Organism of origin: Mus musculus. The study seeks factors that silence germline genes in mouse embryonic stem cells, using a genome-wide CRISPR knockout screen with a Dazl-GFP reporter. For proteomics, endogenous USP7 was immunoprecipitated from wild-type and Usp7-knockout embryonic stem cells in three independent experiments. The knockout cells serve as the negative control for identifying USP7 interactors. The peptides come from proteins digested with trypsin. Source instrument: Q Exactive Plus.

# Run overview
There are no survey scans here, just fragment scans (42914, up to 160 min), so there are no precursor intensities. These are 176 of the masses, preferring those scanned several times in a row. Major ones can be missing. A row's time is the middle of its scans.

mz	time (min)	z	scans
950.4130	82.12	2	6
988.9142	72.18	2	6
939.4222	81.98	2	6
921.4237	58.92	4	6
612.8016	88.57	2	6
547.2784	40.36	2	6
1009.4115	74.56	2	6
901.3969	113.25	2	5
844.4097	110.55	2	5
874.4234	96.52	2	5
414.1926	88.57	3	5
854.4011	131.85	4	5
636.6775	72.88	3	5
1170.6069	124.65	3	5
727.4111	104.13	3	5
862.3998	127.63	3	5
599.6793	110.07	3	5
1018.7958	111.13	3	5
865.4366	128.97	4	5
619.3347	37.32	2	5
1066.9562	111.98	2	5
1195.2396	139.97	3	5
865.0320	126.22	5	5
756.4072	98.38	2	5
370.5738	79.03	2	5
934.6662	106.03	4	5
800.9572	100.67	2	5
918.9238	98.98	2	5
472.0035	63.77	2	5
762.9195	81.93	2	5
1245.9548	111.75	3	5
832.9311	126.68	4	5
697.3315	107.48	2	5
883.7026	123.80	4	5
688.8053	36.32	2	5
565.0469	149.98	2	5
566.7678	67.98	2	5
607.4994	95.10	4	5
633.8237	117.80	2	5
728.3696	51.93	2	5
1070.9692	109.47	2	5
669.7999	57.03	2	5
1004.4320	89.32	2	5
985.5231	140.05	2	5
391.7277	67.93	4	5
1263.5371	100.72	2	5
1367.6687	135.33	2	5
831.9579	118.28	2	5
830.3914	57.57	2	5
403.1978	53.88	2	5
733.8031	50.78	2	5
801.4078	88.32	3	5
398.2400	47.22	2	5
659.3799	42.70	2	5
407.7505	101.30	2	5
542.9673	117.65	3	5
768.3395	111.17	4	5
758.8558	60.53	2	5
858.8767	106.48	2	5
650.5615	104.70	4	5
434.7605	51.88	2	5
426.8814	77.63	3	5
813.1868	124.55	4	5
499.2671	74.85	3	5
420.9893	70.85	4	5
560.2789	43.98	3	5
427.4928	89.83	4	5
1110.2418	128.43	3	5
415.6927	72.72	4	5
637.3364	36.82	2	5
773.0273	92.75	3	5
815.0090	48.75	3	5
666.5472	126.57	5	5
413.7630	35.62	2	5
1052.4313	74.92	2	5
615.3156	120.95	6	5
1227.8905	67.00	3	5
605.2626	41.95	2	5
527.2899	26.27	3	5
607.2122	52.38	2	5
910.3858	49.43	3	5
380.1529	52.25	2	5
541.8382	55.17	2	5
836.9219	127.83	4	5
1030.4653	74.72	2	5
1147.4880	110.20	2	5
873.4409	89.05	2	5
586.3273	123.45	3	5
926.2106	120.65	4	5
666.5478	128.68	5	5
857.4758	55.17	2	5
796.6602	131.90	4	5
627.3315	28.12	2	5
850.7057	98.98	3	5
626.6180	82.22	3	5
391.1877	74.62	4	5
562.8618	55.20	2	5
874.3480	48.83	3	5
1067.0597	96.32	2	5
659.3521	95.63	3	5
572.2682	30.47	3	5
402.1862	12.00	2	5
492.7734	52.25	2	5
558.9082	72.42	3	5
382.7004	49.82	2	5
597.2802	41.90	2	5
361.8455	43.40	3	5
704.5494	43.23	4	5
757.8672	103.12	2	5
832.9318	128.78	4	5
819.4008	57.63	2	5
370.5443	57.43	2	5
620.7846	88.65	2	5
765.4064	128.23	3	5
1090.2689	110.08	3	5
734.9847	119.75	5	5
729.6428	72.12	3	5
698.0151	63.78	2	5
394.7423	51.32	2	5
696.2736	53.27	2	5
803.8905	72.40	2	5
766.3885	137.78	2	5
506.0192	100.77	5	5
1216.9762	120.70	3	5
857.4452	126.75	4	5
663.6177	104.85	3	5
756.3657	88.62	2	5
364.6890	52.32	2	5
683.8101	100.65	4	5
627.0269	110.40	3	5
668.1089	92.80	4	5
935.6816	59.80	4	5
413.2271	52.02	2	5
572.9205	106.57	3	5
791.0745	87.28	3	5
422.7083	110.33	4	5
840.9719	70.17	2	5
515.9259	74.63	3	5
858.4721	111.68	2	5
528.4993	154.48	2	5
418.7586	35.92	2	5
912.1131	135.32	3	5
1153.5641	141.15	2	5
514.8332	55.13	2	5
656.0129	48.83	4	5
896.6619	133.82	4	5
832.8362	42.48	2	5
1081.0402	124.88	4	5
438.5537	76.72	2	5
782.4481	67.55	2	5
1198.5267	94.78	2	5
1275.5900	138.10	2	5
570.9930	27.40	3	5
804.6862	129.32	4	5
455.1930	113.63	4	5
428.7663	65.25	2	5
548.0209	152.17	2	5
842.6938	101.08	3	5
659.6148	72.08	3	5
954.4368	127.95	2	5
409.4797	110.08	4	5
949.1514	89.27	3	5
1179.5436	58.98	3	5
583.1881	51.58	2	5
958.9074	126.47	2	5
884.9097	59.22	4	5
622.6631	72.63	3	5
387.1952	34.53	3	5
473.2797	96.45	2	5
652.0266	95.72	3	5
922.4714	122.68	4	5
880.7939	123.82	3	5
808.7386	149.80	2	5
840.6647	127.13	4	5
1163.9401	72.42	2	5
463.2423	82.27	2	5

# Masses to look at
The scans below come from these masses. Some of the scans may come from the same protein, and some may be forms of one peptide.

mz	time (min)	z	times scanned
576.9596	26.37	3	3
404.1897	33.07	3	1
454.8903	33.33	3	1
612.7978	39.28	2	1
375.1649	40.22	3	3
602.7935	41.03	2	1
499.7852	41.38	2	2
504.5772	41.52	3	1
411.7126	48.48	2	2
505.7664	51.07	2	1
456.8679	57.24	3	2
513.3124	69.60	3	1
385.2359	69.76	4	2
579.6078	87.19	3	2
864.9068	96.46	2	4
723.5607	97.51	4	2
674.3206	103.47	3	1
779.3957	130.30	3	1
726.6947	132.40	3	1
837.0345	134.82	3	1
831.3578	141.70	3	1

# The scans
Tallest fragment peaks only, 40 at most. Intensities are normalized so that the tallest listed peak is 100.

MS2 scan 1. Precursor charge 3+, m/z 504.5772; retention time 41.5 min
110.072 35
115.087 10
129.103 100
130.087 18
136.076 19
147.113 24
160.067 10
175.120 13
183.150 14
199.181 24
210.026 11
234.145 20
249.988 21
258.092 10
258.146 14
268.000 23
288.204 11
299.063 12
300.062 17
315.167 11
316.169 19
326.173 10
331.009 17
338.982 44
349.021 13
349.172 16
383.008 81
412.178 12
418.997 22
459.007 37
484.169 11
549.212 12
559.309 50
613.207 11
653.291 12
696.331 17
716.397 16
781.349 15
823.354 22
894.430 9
Likeliest peptide: HKLSDDPC[Carbamidomethyl]PIDSK, 90%
Protein: Mediator of RNA polymerase II transcription subunit 14 (Med14, A2ABV5)
Annotated peaks: Imm-H (110.072), y1-18 (129.103), y1-17 (130.087), y1 (147.113), y2 (234.145), internal-PID (326.173), y3 (349.172), y5 (559.309), b6 (696.331)

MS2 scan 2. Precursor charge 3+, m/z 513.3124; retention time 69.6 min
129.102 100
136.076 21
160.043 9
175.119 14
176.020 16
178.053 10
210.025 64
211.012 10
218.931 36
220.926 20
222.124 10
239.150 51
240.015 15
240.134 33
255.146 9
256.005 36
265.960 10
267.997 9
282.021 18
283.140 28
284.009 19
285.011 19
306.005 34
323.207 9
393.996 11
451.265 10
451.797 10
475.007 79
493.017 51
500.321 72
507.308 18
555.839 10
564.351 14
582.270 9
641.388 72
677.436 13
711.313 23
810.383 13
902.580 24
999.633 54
Likeliest peptide: QKPGQPPKLLIYR, 99%
Annotated peaks: Imm-Y (136.076), y1 (175.119), b2-18 (239.150), b2-17 (240.134), internal-PGQ (283.140), internal-PPK (323.207), y3 (451.265), y7(2+) (451.797), y8(2+) (500.321), precursor-18(3+) (507.308), y9-17(2+) (555.839), y4 (564.351), y11(2+) (641.388), y5 (677.436), y7 (902.580), y8 (999.633)

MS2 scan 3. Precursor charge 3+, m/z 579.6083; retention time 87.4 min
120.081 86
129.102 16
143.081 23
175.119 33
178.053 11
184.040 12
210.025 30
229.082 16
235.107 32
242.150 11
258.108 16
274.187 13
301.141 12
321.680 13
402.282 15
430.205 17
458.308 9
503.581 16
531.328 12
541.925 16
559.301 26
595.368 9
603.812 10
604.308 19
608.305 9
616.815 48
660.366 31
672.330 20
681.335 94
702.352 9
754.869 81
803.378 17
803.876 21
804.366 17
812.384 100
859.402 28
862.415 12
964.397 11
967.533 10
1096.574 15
Likeliest peptide: [Acetyl]-ADFEDRVSDEEKVR, 99%
Protein: F-actin-capping protein subunit alpha-1 (Capza1, P47753)
Annotated peaks: Imm-F (120.081), y1 (175.119), b2 (229.082), y2 (274.187), y5-18(2+) (321.680), y3 (402.282), y12(3+) (503.581), y4 (531.328), y13(3+) (541.925), y9(2+) (559.301), y10-17(2+) (608.305), y10(2+) (616.815), y5 (660.366), y11-18(2+) (672.330), y11(2+) (681.335), y12(2+) (754.869), y13-18(2+) (803.378), y13-17(2+) (803.876), y13(2+) (812.384)

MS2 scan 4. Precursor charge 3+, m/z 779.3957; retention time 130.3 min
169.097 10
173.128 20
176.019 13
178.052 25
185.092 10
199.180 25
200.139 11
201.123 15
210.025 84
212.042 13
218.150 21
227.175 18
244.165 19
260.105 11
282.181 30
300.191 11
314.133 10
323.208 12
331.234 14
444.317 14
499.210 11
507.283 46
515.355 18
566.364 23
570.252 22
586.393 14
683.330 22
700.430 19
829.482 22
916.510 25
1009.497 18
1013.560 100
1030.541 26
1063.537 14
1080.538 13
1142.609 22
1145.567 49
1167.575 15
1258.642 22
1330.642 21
Likeliest peptide: IKNLFMQMGMEPSENAAIIAK, 99%
Protein: Neurabin-1 (Ppp1r9a, H3BJD6)
Annotated peaks: internal-PS (185.092), internal-II-28 (199.180), y2-18 (200.139), y2-17 (201.123), y2 (218.150), internal-II (227.175), internal-MQ (260.105), internal-EPS (314.133), y3 (331.234), y4 (444.317), y10(2+) (507.283), y5 (515.355), internal-PSENAA (570.252), y6 (586.393), y7 (700.430), y8 (829.482), y9 (916.510), y10 (1013.560), b9 (1063.537), y11 (1142.609)

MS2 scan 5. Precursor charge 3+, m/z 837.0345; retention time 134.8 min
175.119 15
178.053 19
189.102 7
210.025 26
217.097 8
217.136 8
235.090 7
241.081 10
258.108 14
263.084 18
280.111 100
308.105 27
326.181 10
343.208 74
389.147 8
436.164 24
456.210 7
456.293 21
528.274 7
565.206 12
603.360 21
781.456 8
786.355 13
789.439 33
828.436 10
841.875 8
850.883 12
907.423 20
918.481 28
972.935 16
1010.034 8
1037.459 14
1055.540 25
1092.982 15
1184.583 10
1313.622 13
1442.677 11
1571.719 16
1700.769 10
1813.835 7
Likeliest peptide: C[Carbamidomethyl]FQEMLEEEEEHEWFIPAR, 99%
Protein: Polyadenylate-binding protein-interacting protein 2 (Paip2, Q9D6V8)
Annotated peaks: y1 (175.119), internal-QE (258.108), a2 (280.111), b2 (308.105), y3-17 (326.181), y3 (343.208), internal-QEM (389.147), b3 (436.164), y4 (456.293), y8(2+) (528.274), b4 (565.206), y5 (603.360), y12(2+) (786.355), y6 (789.439), y13-18(2+) (841.875), y13(2+) (850.883), y14(2+) (907.423), y7 (918.481), y15(2+) (972.935), y16(2+) (1037.459), y8 (1055.540), y17-17(2+) (1092.982), y9 (1184.583), y10 (1313.622), y11 (1442.677), y12 (1571.719), y14 (1813.835)

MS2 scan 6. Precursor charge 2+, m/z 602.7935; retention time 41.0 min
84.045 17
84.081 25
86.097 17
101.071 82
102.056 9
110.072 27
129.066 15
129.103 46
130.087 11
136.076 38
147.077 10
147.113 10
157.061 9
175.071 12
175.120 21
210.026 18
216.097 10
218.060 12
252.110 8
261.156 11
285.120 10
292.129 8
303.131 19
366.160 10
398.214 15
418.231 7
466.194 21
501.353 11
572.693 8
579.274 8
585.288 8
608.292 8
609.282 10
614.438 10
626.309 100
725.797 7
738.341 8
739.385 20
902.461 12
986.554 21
Likeliest peptide: SSQYIPMHNK, 99%
Protein: E3 ubiquitin-protein ligase RFWD3 (Rfwd3, Q8CIK8)
Annotated peaks: Imm-Q-17 (84.045), Imm-K-17 (84.081), Imm-L/I (86.097), Imm-Q (101.071), Imm-H (110.072), y1-18 (129.103), y1-17 (130.087), Imm-Y (136.076), a2 (147.077), y1 (147.113), b2-18 (157.061), b2 (175.071), internal-SQ (216.097), internal-HN (252.110), y2 (261.156), b3-18 (285.120), internal-QY (292.129), b3 (303.131), internal-PMH (366.160), y3 (398.214), b4 (466.194), b5 (579.274), y5-17 (609.282), y5 (626.309), y6 (739.385), y7 (902.461)

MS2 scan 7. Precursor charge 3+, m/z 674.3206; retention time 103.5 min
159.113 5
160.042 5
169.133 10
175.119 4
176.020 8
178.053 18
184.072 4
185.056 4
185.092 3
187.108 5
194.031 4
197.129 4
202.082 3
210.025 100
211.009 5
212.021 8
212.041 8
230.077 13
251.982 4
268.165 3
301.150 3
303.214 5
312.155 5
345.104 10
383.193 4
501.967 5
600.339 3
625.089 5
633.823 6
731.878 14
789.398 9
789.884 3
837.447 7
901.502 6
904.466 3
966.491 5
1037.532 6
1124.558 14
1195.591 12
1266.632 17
Likeliest peptide: NDDVDPVAASAEYELEKR, 99%
Protein: Neurabin-1 (Ppp1r9a, H3BJD6)
Annotated peaks: y1 (175.119), a2 (202.082), b2 (230.077), internal-PVA (268.165), internal-AASA (301.150), y2 (303.214), internal-VDP (312.155), b3 (345.104), internal-DPVA (383.193), y11(2+) (633.823), y13(2+) (731.878), y14(2+) (789.398), y6 (837.447), y7 (966.491), y8 (1037.532), y9 (1124.558), y10 (1195.591), y11 (1266.632)

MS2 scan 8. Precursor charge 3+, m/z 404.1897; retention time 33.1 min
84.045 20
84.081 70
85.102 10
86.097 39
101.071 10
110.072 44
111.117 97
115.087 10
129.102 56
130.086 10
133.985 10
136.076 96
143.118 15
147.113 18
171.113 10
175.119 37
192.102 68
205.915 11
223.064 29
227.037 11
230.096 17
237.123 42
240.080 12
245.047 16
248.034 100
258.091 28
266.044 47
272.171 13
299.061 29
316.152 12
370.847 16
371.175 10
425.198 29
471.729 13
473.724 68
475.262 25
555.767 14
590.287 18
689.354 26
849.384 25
Likeliest peptide: YTPC[Carbamidomethyl]VDKGDR, 99%
Protein: PR domain zinc finger protein 14 (Prdm14, E9Q3T6)
Annotated peaks: Imm-K-17 (84.081), Imm-Y (136.076), y1 (175.119), a2 (237.123), y8(3+) (316.152), y7(2+) (425.198), y8(2+) (473.724), y4 (475.262), y5 (590.287), y6 (689.354), y7 (849.384)

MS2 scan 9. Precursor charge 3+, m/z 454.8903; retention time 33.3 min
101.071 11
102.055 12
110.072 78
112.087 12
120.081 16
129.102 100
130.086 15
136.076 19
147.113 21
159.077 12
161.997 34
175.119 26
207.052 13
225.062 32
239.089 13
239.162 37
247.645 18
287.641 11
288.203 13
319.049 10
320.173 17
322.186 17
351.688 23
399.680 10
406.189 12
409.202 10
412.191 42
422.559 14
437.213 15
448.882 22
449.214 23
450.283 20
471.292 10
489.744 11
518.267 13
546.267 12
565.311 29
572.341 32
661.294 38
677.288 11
Likeliest peptide: RYPEDHDFRK, 99%
Protein: BCLAF1 and THRAP3 family member 3 (Bclaf3, A2AG58)
Annotated peaks: Imm-E (102.055), Imm-H (110.072), Imm-R-17 (112.087), Imm-F (120.081), y1-18 (129.102), y1-17 (130.086), Imm-Y (136.076), y1 (147.113), b2 (320.173), y5(2+) (351.688), b6(2+) (399.680), y6(2+) (409.202), precursor-18(3+) (448.882), precursor-17(3+) (449.214), y3 (450.283), b4 (546.267), y4 (565.311), b5 (661.294)

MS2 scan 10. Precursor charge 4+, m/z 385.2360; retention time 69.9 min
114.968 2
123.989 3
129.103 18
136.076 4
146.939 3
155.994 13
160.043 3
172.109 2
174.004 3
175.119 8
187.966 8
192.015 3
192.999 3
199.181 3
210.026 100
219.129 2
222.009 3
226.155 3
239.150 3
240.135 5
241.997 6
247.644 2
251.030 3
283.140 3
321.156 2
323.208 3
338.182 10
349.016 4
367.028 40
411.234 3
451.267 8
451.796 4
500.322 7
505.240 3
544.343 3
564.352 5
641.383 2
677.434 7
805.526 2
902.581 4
The same neutral mass as scan 2, in a different charge state and at about the same time. The peaks in common include that scan's y1, y3, y4, y5, y7, y7(2+), y8(2+) and y11(2+).
Likeliest peptide: QKPGQPPKLLIYR, 99%
Annotated peaks: Imm-Y (136.076), y1 (175.119), b2-18 (239.150), b2-17 (240.135), internal-PGQ (283.140), y2-17 (321.156), internal-PPK (323.208), y2 (338.182), b4 (411.234), y3 (451.267), y7(2+) (451.796), y8(2+) (500.322), y4 (564.352), y11(2+) (641.383), y5 (677.434), y6 (805.526), y7 (902.581)

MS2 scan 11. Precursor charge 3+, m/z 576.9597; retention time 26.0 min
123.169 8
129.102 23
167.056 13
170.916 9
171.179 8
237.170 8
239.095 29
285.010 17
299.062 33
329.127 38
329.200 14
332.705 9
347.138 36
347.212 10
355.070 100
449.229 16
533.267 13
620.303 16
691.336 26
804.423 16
Likeliest peptide: KQAGSASASHLASPSSSR, 60%
Protein: ORC ubiquitin ligase 1 (Obi1, Q8K2Y0), if the peptide is right
Annotated peaks: y5 (533.267), y6 (620.303), y7 (691.336), y8 (804.423)

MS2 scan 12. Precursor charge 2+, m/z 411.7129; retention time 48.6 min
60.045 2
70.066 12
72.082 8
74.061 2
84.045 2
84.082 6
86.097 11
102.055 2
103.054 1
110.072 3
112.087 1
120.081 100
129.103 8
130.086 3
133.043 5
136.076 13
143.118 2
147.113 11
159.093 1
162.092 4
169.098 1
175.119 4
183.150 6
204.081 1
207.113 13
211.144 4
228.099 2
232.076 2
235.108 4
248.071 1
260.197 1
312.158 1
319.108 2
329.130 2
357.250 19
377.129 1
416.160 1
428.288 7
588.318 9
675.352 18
Likeliest peptide: FSC[Carbamidomethyl]APIK, 99%
Protein: Neurabin-1 (Ppp1r9a, H3BJD6)
Annotated peaks: Imm-S (60.045), Imm-P (70.066), Imm-K-17 (84.082), Imm-L/I (86.097), Imm-F (120.081), y1-18 (129.103), y1-17 (130.086), Imm-C(cam) (133.043), y1 (147.113), internal-AP (169.098), internal-PI-28 (183.150), internal-C[Carbamidomethyl]A-28 (204.081), a2 (207.113), internal-PI (211.144), internal-C[Carbamidomethyl]A (232.076), b2 (235.108), internal-SC[Carbamidomethyl] (248.071), y2 (260.197), internal-SC[Carbamidomethyl]A (319.108), internal-C[Carbamidomethyl]AP (329.130), y3 (357.250), b3-18 (377.129), internal-SC[Carbamidomethyl]AP (416.160), y4 (428.288), y5 (588.318), y6 (675.352)

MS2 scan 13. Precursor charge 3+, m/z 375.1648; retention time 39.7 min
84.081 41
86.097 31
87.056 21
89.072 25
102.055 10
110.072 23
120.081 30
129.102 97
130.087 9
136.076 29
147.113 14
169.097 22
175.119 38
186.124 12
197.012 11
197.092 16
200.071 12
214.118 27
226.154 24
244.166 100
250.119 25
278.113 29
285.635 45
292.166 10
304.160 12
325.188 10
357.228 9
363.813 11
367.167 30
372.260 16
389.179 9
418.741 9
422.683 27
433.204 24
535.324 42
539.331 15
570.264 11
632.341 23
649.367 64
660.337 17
Likeliest peptide: NFEYHEER, 99%
Protein: BCLAF1 and THRAP3 family member 3 (Bclaf3, A2AG58)
Annotated peaks: a1 (87.056), Imm-E (102.055), Imm-H (110.072), Imm-F (120.081), Imm-Y (136.076), y1 (175.119), y4(2+) (285.635), y2 (304.160), y5(2+) (367.167), y6-18(2+) (422.683), y3 (433.204), y4 (570.264)

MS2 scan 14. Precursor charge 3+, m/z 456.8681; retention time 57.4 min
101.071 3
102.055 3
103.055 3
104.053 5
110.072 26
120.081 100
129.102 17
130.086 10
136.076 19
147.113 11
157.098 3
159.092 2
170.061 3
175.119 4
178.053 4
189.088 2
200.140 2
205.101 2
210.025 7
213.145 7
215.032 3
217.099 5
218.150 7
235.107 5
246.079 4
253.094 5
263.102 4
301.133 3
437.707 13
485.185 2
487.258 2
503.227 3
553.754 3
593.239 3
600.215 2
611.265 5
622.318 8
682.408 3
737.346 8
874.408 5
Likeliest peptide: FDTMHDGPSYAK, 99%
Protein: Neurabin-1 (Ppp1r9a, H3BJD6)
Annotated peaks: Imm-M (104.053), Imm-H (110.072), Imm-F (120.081), y1-18 (129.102), y1-17 (130.086), Imm-Y (136.076), y1 (147.113), y2-18 (200.140), y2 (218.150), a2 (235.107), internal-HD (253.094), b2 (263.102), y8(2+) (437.707), internal-DTMH (485.185), y9(2+) (503.227), y10(2+) (553.754), y11(2+) (611.265), y6 (622.318), y7 (737.346), y8 (874.408)

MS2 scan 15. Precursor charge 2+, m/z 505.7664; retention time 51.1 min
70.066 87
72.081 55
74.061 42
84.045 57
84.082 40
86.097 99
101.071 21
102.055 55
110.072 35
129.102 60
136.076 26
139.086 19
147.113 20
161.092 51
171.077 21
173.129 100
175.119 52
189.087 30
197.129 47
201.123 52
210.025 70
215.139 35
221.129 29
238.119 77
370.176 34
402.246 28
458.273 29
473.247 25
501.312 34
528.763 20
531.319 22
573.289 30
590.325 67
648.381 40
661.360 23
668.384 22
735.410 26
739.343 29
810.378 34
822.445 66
Likeliest peptide: TSSSFVVQR, 99%
Protein: Neurabin-1 (Ppp1r9a, H3BJD6)
Annotated peaks: Imm-V (72.081), a1 (74.061), Imm-Q-17 (84.045), Imm-Q (101.071), a2 (161.092), b2-18 (171.077), y1 (175.119), b2 (189.087), y3 (402.246), y4 (501.312), y5 (648.381), y6 (735.410), y7 (822.445)

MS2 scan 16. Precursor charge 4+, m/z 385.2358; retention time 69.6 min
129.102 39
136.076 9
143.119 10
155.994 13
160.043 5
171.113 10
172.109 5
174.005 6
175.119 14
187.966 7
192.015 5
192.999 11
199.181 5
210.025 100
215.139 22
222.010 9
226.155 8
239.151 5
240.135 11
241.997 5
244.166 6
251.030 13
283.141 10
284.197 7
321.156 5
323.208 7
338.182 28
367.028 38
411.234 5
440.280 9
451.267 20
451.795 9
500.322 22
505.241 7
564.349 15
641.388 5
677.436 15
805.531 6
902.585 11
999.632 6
The same precursor as scan 10 and at about the same time. Recurring here: that scan's y3, y4, y5, y6, y7, y7(2+), y8(2+) and y11(2+).
Likeliest peptide: QKPGQPPKLLIYR, 99%
Annotated peaks: Imm-Y (136.076), y1 (175.119), b2-18 (239.151), b2-17 (240.135), internal-PGQ (283.141), y2-17 (321.156), internal-PPK (323.208), y2 (338.182), b4 (411.234), y3 (451.267), y7(2+) (451.795), y8(2+) (500.322), y4 (564.349), y11(2+) (641.388), y5 (677.436), y6 (805.531), y7 (902.585), y8 (999.632)

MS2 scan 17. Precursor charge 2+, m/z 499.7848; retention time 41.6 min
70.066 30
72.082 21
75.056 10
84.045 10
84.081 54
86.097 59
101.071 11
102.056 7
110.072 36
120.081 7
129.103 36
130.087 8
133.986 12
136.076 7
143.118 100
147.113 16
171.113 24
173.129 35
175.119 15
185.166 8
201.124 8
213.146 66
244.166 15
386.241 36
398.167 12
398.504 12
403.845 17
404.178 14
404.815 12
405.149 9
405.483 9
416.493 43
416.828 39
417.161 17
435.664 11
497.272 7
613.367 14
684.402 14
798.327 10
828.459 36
Likeliest peptide: GIGSAVQPAAK, 99%
Protein: BRCA2-interacting transcriptional repressor EMSY (Emsy, Q8BMB0)
Annotated peaks: Imm-P (70.066), Imm-V (72.082), Imm-Q-17 (84.045), Imm-K-17 (84.081), Imm-L/I (86.097), Imm-Q (101.071), y1-18 (129.103), y1-17 (130.087), a2 (143.118), y1 (147.113), b2 (171.113), y2-17 (201.124), y4 (386.241), y5-17 (497.272), y6 (613.367), y7 (684.402), y9 (828.459)

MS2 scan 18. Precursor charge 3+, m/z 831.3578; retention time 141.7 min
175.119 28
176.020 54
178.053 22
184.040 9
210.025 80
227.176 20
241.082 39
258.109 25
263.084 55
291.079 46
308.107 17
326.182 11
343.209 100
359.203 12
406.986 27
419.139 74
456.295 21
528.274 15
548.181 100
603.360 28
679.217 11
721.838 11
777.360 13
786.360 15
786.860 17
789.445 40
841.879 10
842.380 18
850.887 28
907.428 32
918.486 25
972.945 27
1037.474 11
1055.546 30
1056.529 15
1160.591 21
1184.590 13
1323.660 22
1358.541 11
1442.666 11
Against scan 5, this peptide measures about 17.03 Da lighter. Recurring here: scan 5's y8(2+), y9, y11, y12(2+), y13(2+), y14(2+), y15(2+) and y16(2+). Moved by the same mass: scan 5's b2 to 291.079, b3 to 419.139, b4 to 548.181.
Likeliest peptide: C[Pyro-carbamidomethyl]FQEMLEEEEEHEWFIPAR, 75%
Protein: Polyadenylate-binding protein-interacting protein 2 (Paip2, Q9D6V8), if the peptide is right
Annotated peaks: y1 (175.119), internal-QE (258.109), a2 (263.084), b2 (291.079), y3-17 (326.182), y3 (343.209), b3 (419.139), y4 (456.295), y8(2+) (528.274), b4 (548.181), y5 (603.360), b5 (679.217), y11(2+) (721.838), y12-18(2+) (777.360), y12(2+) (786.360), y12(2+) 13C (786.860), y6 (789.445), y13-18(2+) (841.879), y13-17(2+) (842.380), y13(2+) (850.887), y14(2+) (907.428), y7 (918.486), y15(2+) (972.945), y16(2+) (1037.474), y8 (1055.546), y9 (1184.590), y11 (1442.666)

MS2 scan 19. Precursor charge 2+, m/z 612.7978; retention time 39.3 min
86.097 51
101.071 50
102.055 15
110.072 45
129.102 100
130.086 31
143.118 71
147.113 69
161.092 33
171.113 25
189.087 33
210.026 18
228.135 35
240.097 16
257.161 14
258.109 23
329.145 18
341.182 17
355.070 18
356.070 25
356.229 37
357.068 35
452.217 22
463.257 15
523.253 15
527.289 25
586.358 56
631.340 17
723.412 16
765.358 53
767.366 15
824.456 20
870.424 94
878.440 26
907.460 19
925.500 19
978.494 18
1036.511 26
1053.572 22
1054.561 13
Likeliest peptide: TSSAINQASMSK, 99%
Protein: Junctional cadherin 5-associated protein (Jcad, Q5DTX6)
Annotated peaks: Imm-L/I (86.097), Imm-Q (101.071), y1-18 (129.102), y1-17 (130.086), y1 (147.113), a2 (161.092), b2 (189.087), b3-18 (258.109), b4-18 (329.145), y4 (452.217), y5 (523.253), y7 (765.358), y8 (878.440), y10 (1036.511)
Likely interfering peptide: GLGATTHPTAAVK (2+, m/z 612.34): b2 (171.113), b3 (228.135), y6 (586.358), y7 (723.412), b10 (907.460), y11 (1053.572)

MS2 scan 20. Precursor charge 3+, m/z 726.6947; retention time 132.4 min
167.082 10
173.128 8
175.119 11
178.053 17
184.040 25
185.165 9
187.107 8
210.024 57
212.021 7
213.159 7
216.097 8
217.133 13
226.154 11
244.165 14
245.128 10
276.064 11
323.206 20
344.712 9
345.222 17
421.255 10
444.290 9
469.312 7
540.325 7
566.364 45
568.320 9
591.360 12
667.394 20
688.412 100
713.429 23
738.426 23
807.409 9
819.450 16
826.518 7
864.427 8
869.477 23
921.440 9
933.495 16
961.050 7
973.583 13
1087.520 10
Likeliest peptide: VLAHFVAMC[Carbamidomethyl]DTNMPFVGLR, 99%
Protein: Mediator of RNA polymerase II transcription subunit 14 (Med14, A2ABV5)
Annotated peaks: y1 (175.119), a2 (185.165), b2 (213.159), internal-TN (216.097), internal-PF-28 (217.133), internal-PF (245.128), internal-C[Carbamidomethyl]D (276.064), y6(2+) (344.712), y3 (345.222), b4 (421.255), y4 (444.290), a5 (540.325), b5 (568.320), y5 (591.360), b6 (667.394), y6 (688.412), b7 (738.426), y7 (819.450), b8 (869.477), y8 (933.495)

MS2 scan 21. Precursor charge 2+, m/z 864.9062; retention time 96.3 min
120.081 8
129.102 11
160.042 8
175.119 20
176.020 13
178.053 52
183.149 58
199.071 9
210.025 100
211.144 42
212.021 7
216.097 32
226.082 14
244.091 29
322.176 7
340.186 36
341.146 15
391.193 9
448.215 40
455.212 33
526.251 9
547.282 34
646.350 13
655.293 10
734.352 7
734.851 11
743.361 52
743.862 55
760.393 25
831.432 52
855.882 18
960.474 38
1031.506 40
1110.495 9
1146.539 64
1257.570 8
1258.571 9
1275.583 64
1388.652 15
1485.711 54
Likeliest peptide: NEPLEDAEANVVGSER, 99%
Protein: Neurabin-1 (Ppp1r9a, H3BJD6)
Annotated peaks: y1 (175.119), internal-PL-28 (183.149), internal-PL (211.144), a2 (216.097), b2-18 (226.082), b2 (244.091), internal-EPL-18 (322.176), internal-EPL (340.186), b3 (341.146), y3 (391.193), y4 (448.215), internal-PLED (455.212), internal-PLEDA (526.251), y5 (547.282), y6 (646.350), internal-PLEDAE (655.293), y14-18(2+) (734.352), y14-17(2+) (734.851), y14(2+) (743.361), y14(2+) 13C (743.862), y7 (760.393), y8 (831.432), y9 (960.474), y10 (1031.506), y11 (1146.539), y12-18 (1257.570), y12-18 13C (1258.571), y12 (1275.583), y13 (1388.652), y14 (1485.711)

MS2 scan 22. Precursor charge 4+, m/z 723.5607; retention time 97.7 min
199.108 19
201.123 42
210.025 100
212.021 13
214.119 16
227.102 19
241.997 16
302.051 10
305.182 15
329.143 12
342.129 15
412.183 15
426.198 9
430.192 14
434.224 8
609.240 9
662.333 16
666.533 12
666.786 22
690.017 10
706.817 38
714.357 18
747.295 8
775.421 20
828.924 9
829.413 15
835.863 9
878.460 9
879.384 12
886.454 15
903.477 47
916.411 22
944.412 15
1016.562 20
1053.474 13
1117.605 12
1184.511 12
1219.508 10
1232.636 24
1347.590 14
Likeliest peptide: EVPEDSNSFESSHVYMHSDYNVYR, 90%
Protein: Neurabin-1 (Ppp1r9a, H3BJD6)
Annotated peaks: a2 (201.123), y22(4+) (666.533), y22(4+) 13C (666.786), y5 (714.357), y13(2+) (835.863), y14(2+) (879.384), y7 (916.411), y8 (1053.474), y9 (1184.511), y10 (1347.590)

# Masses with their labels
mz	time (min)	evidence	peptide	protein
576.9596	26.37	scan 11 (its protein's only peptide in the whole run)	KQAGSASASHLASPSSSR (uncertain)	Obi1, if the peptide is right (rests on one peptide)
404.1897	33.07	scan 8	YTPC[Carbamidomethyl]VDKGDR	Prdm14
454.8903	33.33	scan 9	RYPEDHDFRK	Bclaf3
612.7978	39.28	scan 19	TSSAINQASMSK	Jcad
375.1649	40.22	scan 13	NFEYHEER	Bclaf3
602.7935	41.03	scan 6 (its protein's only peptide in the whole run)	SSQYIPMHNK	Rfwd3 (rests on one peptide)
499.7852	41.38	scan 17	GIGSAVQPAAK	Emsy
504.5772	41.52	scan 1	HKLSDDPC[Carbamidomethyl]PIDSK	Med14
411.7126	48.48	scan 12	FSC[Carbamidomethyl]APIK	Ppp1r9a
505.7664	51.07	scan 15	TSSSFVVQR	Ppp1r9a
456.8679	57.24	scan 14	FDTMHDGPSYAK	Ppp1r9a
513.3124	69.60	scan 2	QKPGQPPKLLIYR	-
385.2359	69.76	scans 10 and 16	QKPGQPPKLLIYR	-
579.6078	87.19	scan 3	[Acetyl]-ADFEDRVSDEEKVR	Capza1
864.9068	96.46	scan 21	NEPLEDAEANVVGSER	Ppp1r9a
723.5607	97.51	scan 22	EVPEDSNSFESSHVYMHSDYNVYR	Ppp1r9a
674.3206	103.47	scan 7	NDDVDPVAASAEYELEKR	Ppp1r9a
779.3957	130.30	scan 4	IKNLFMQMGMEPSENAAIIAK	Ppp1r9a
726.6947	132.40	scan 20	VLAHFVAMC[Carbamidomethyl]DTNMPFVGLR	Med14
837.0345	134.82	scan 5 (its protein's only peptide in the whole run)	C[Carbamidomethyl]FQEMLEEEEEHEWFIPAR	Paip2 (rests on one peptide)
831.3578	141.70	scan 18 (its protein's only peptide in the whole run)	C[Pyro-carbamidomethyl]FQEMLEEEEEHEWFIPAR (uncertain)	Paip2, if the peptide is right (rests on one peptide)

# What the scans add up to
- Scans 1 and 20: 2 peptides of Mediator of RNA polymerase II transcription subunit 14 (Med14, A2ABV5). These scans cover residues 620-632 and 646-664 of its 1459 residues.
- Scans 4, 7, 12, 14, 15, 21 and 22: 7 peptides of Neurabin-1 (Ppp1r9a, H3BJD6). These scans cover residues 66-86, 127-138, 342-357, 383-406, 460-466, 480-497 and 1012-1020 of its 1292 residues.
- Scans 9 and 13: 2 peptides of BCLAF1 and THRAP3 family member 3 (Bclaf3, A2AG58). These scans cover residues 22-29 and 222-231 of its 752 residues.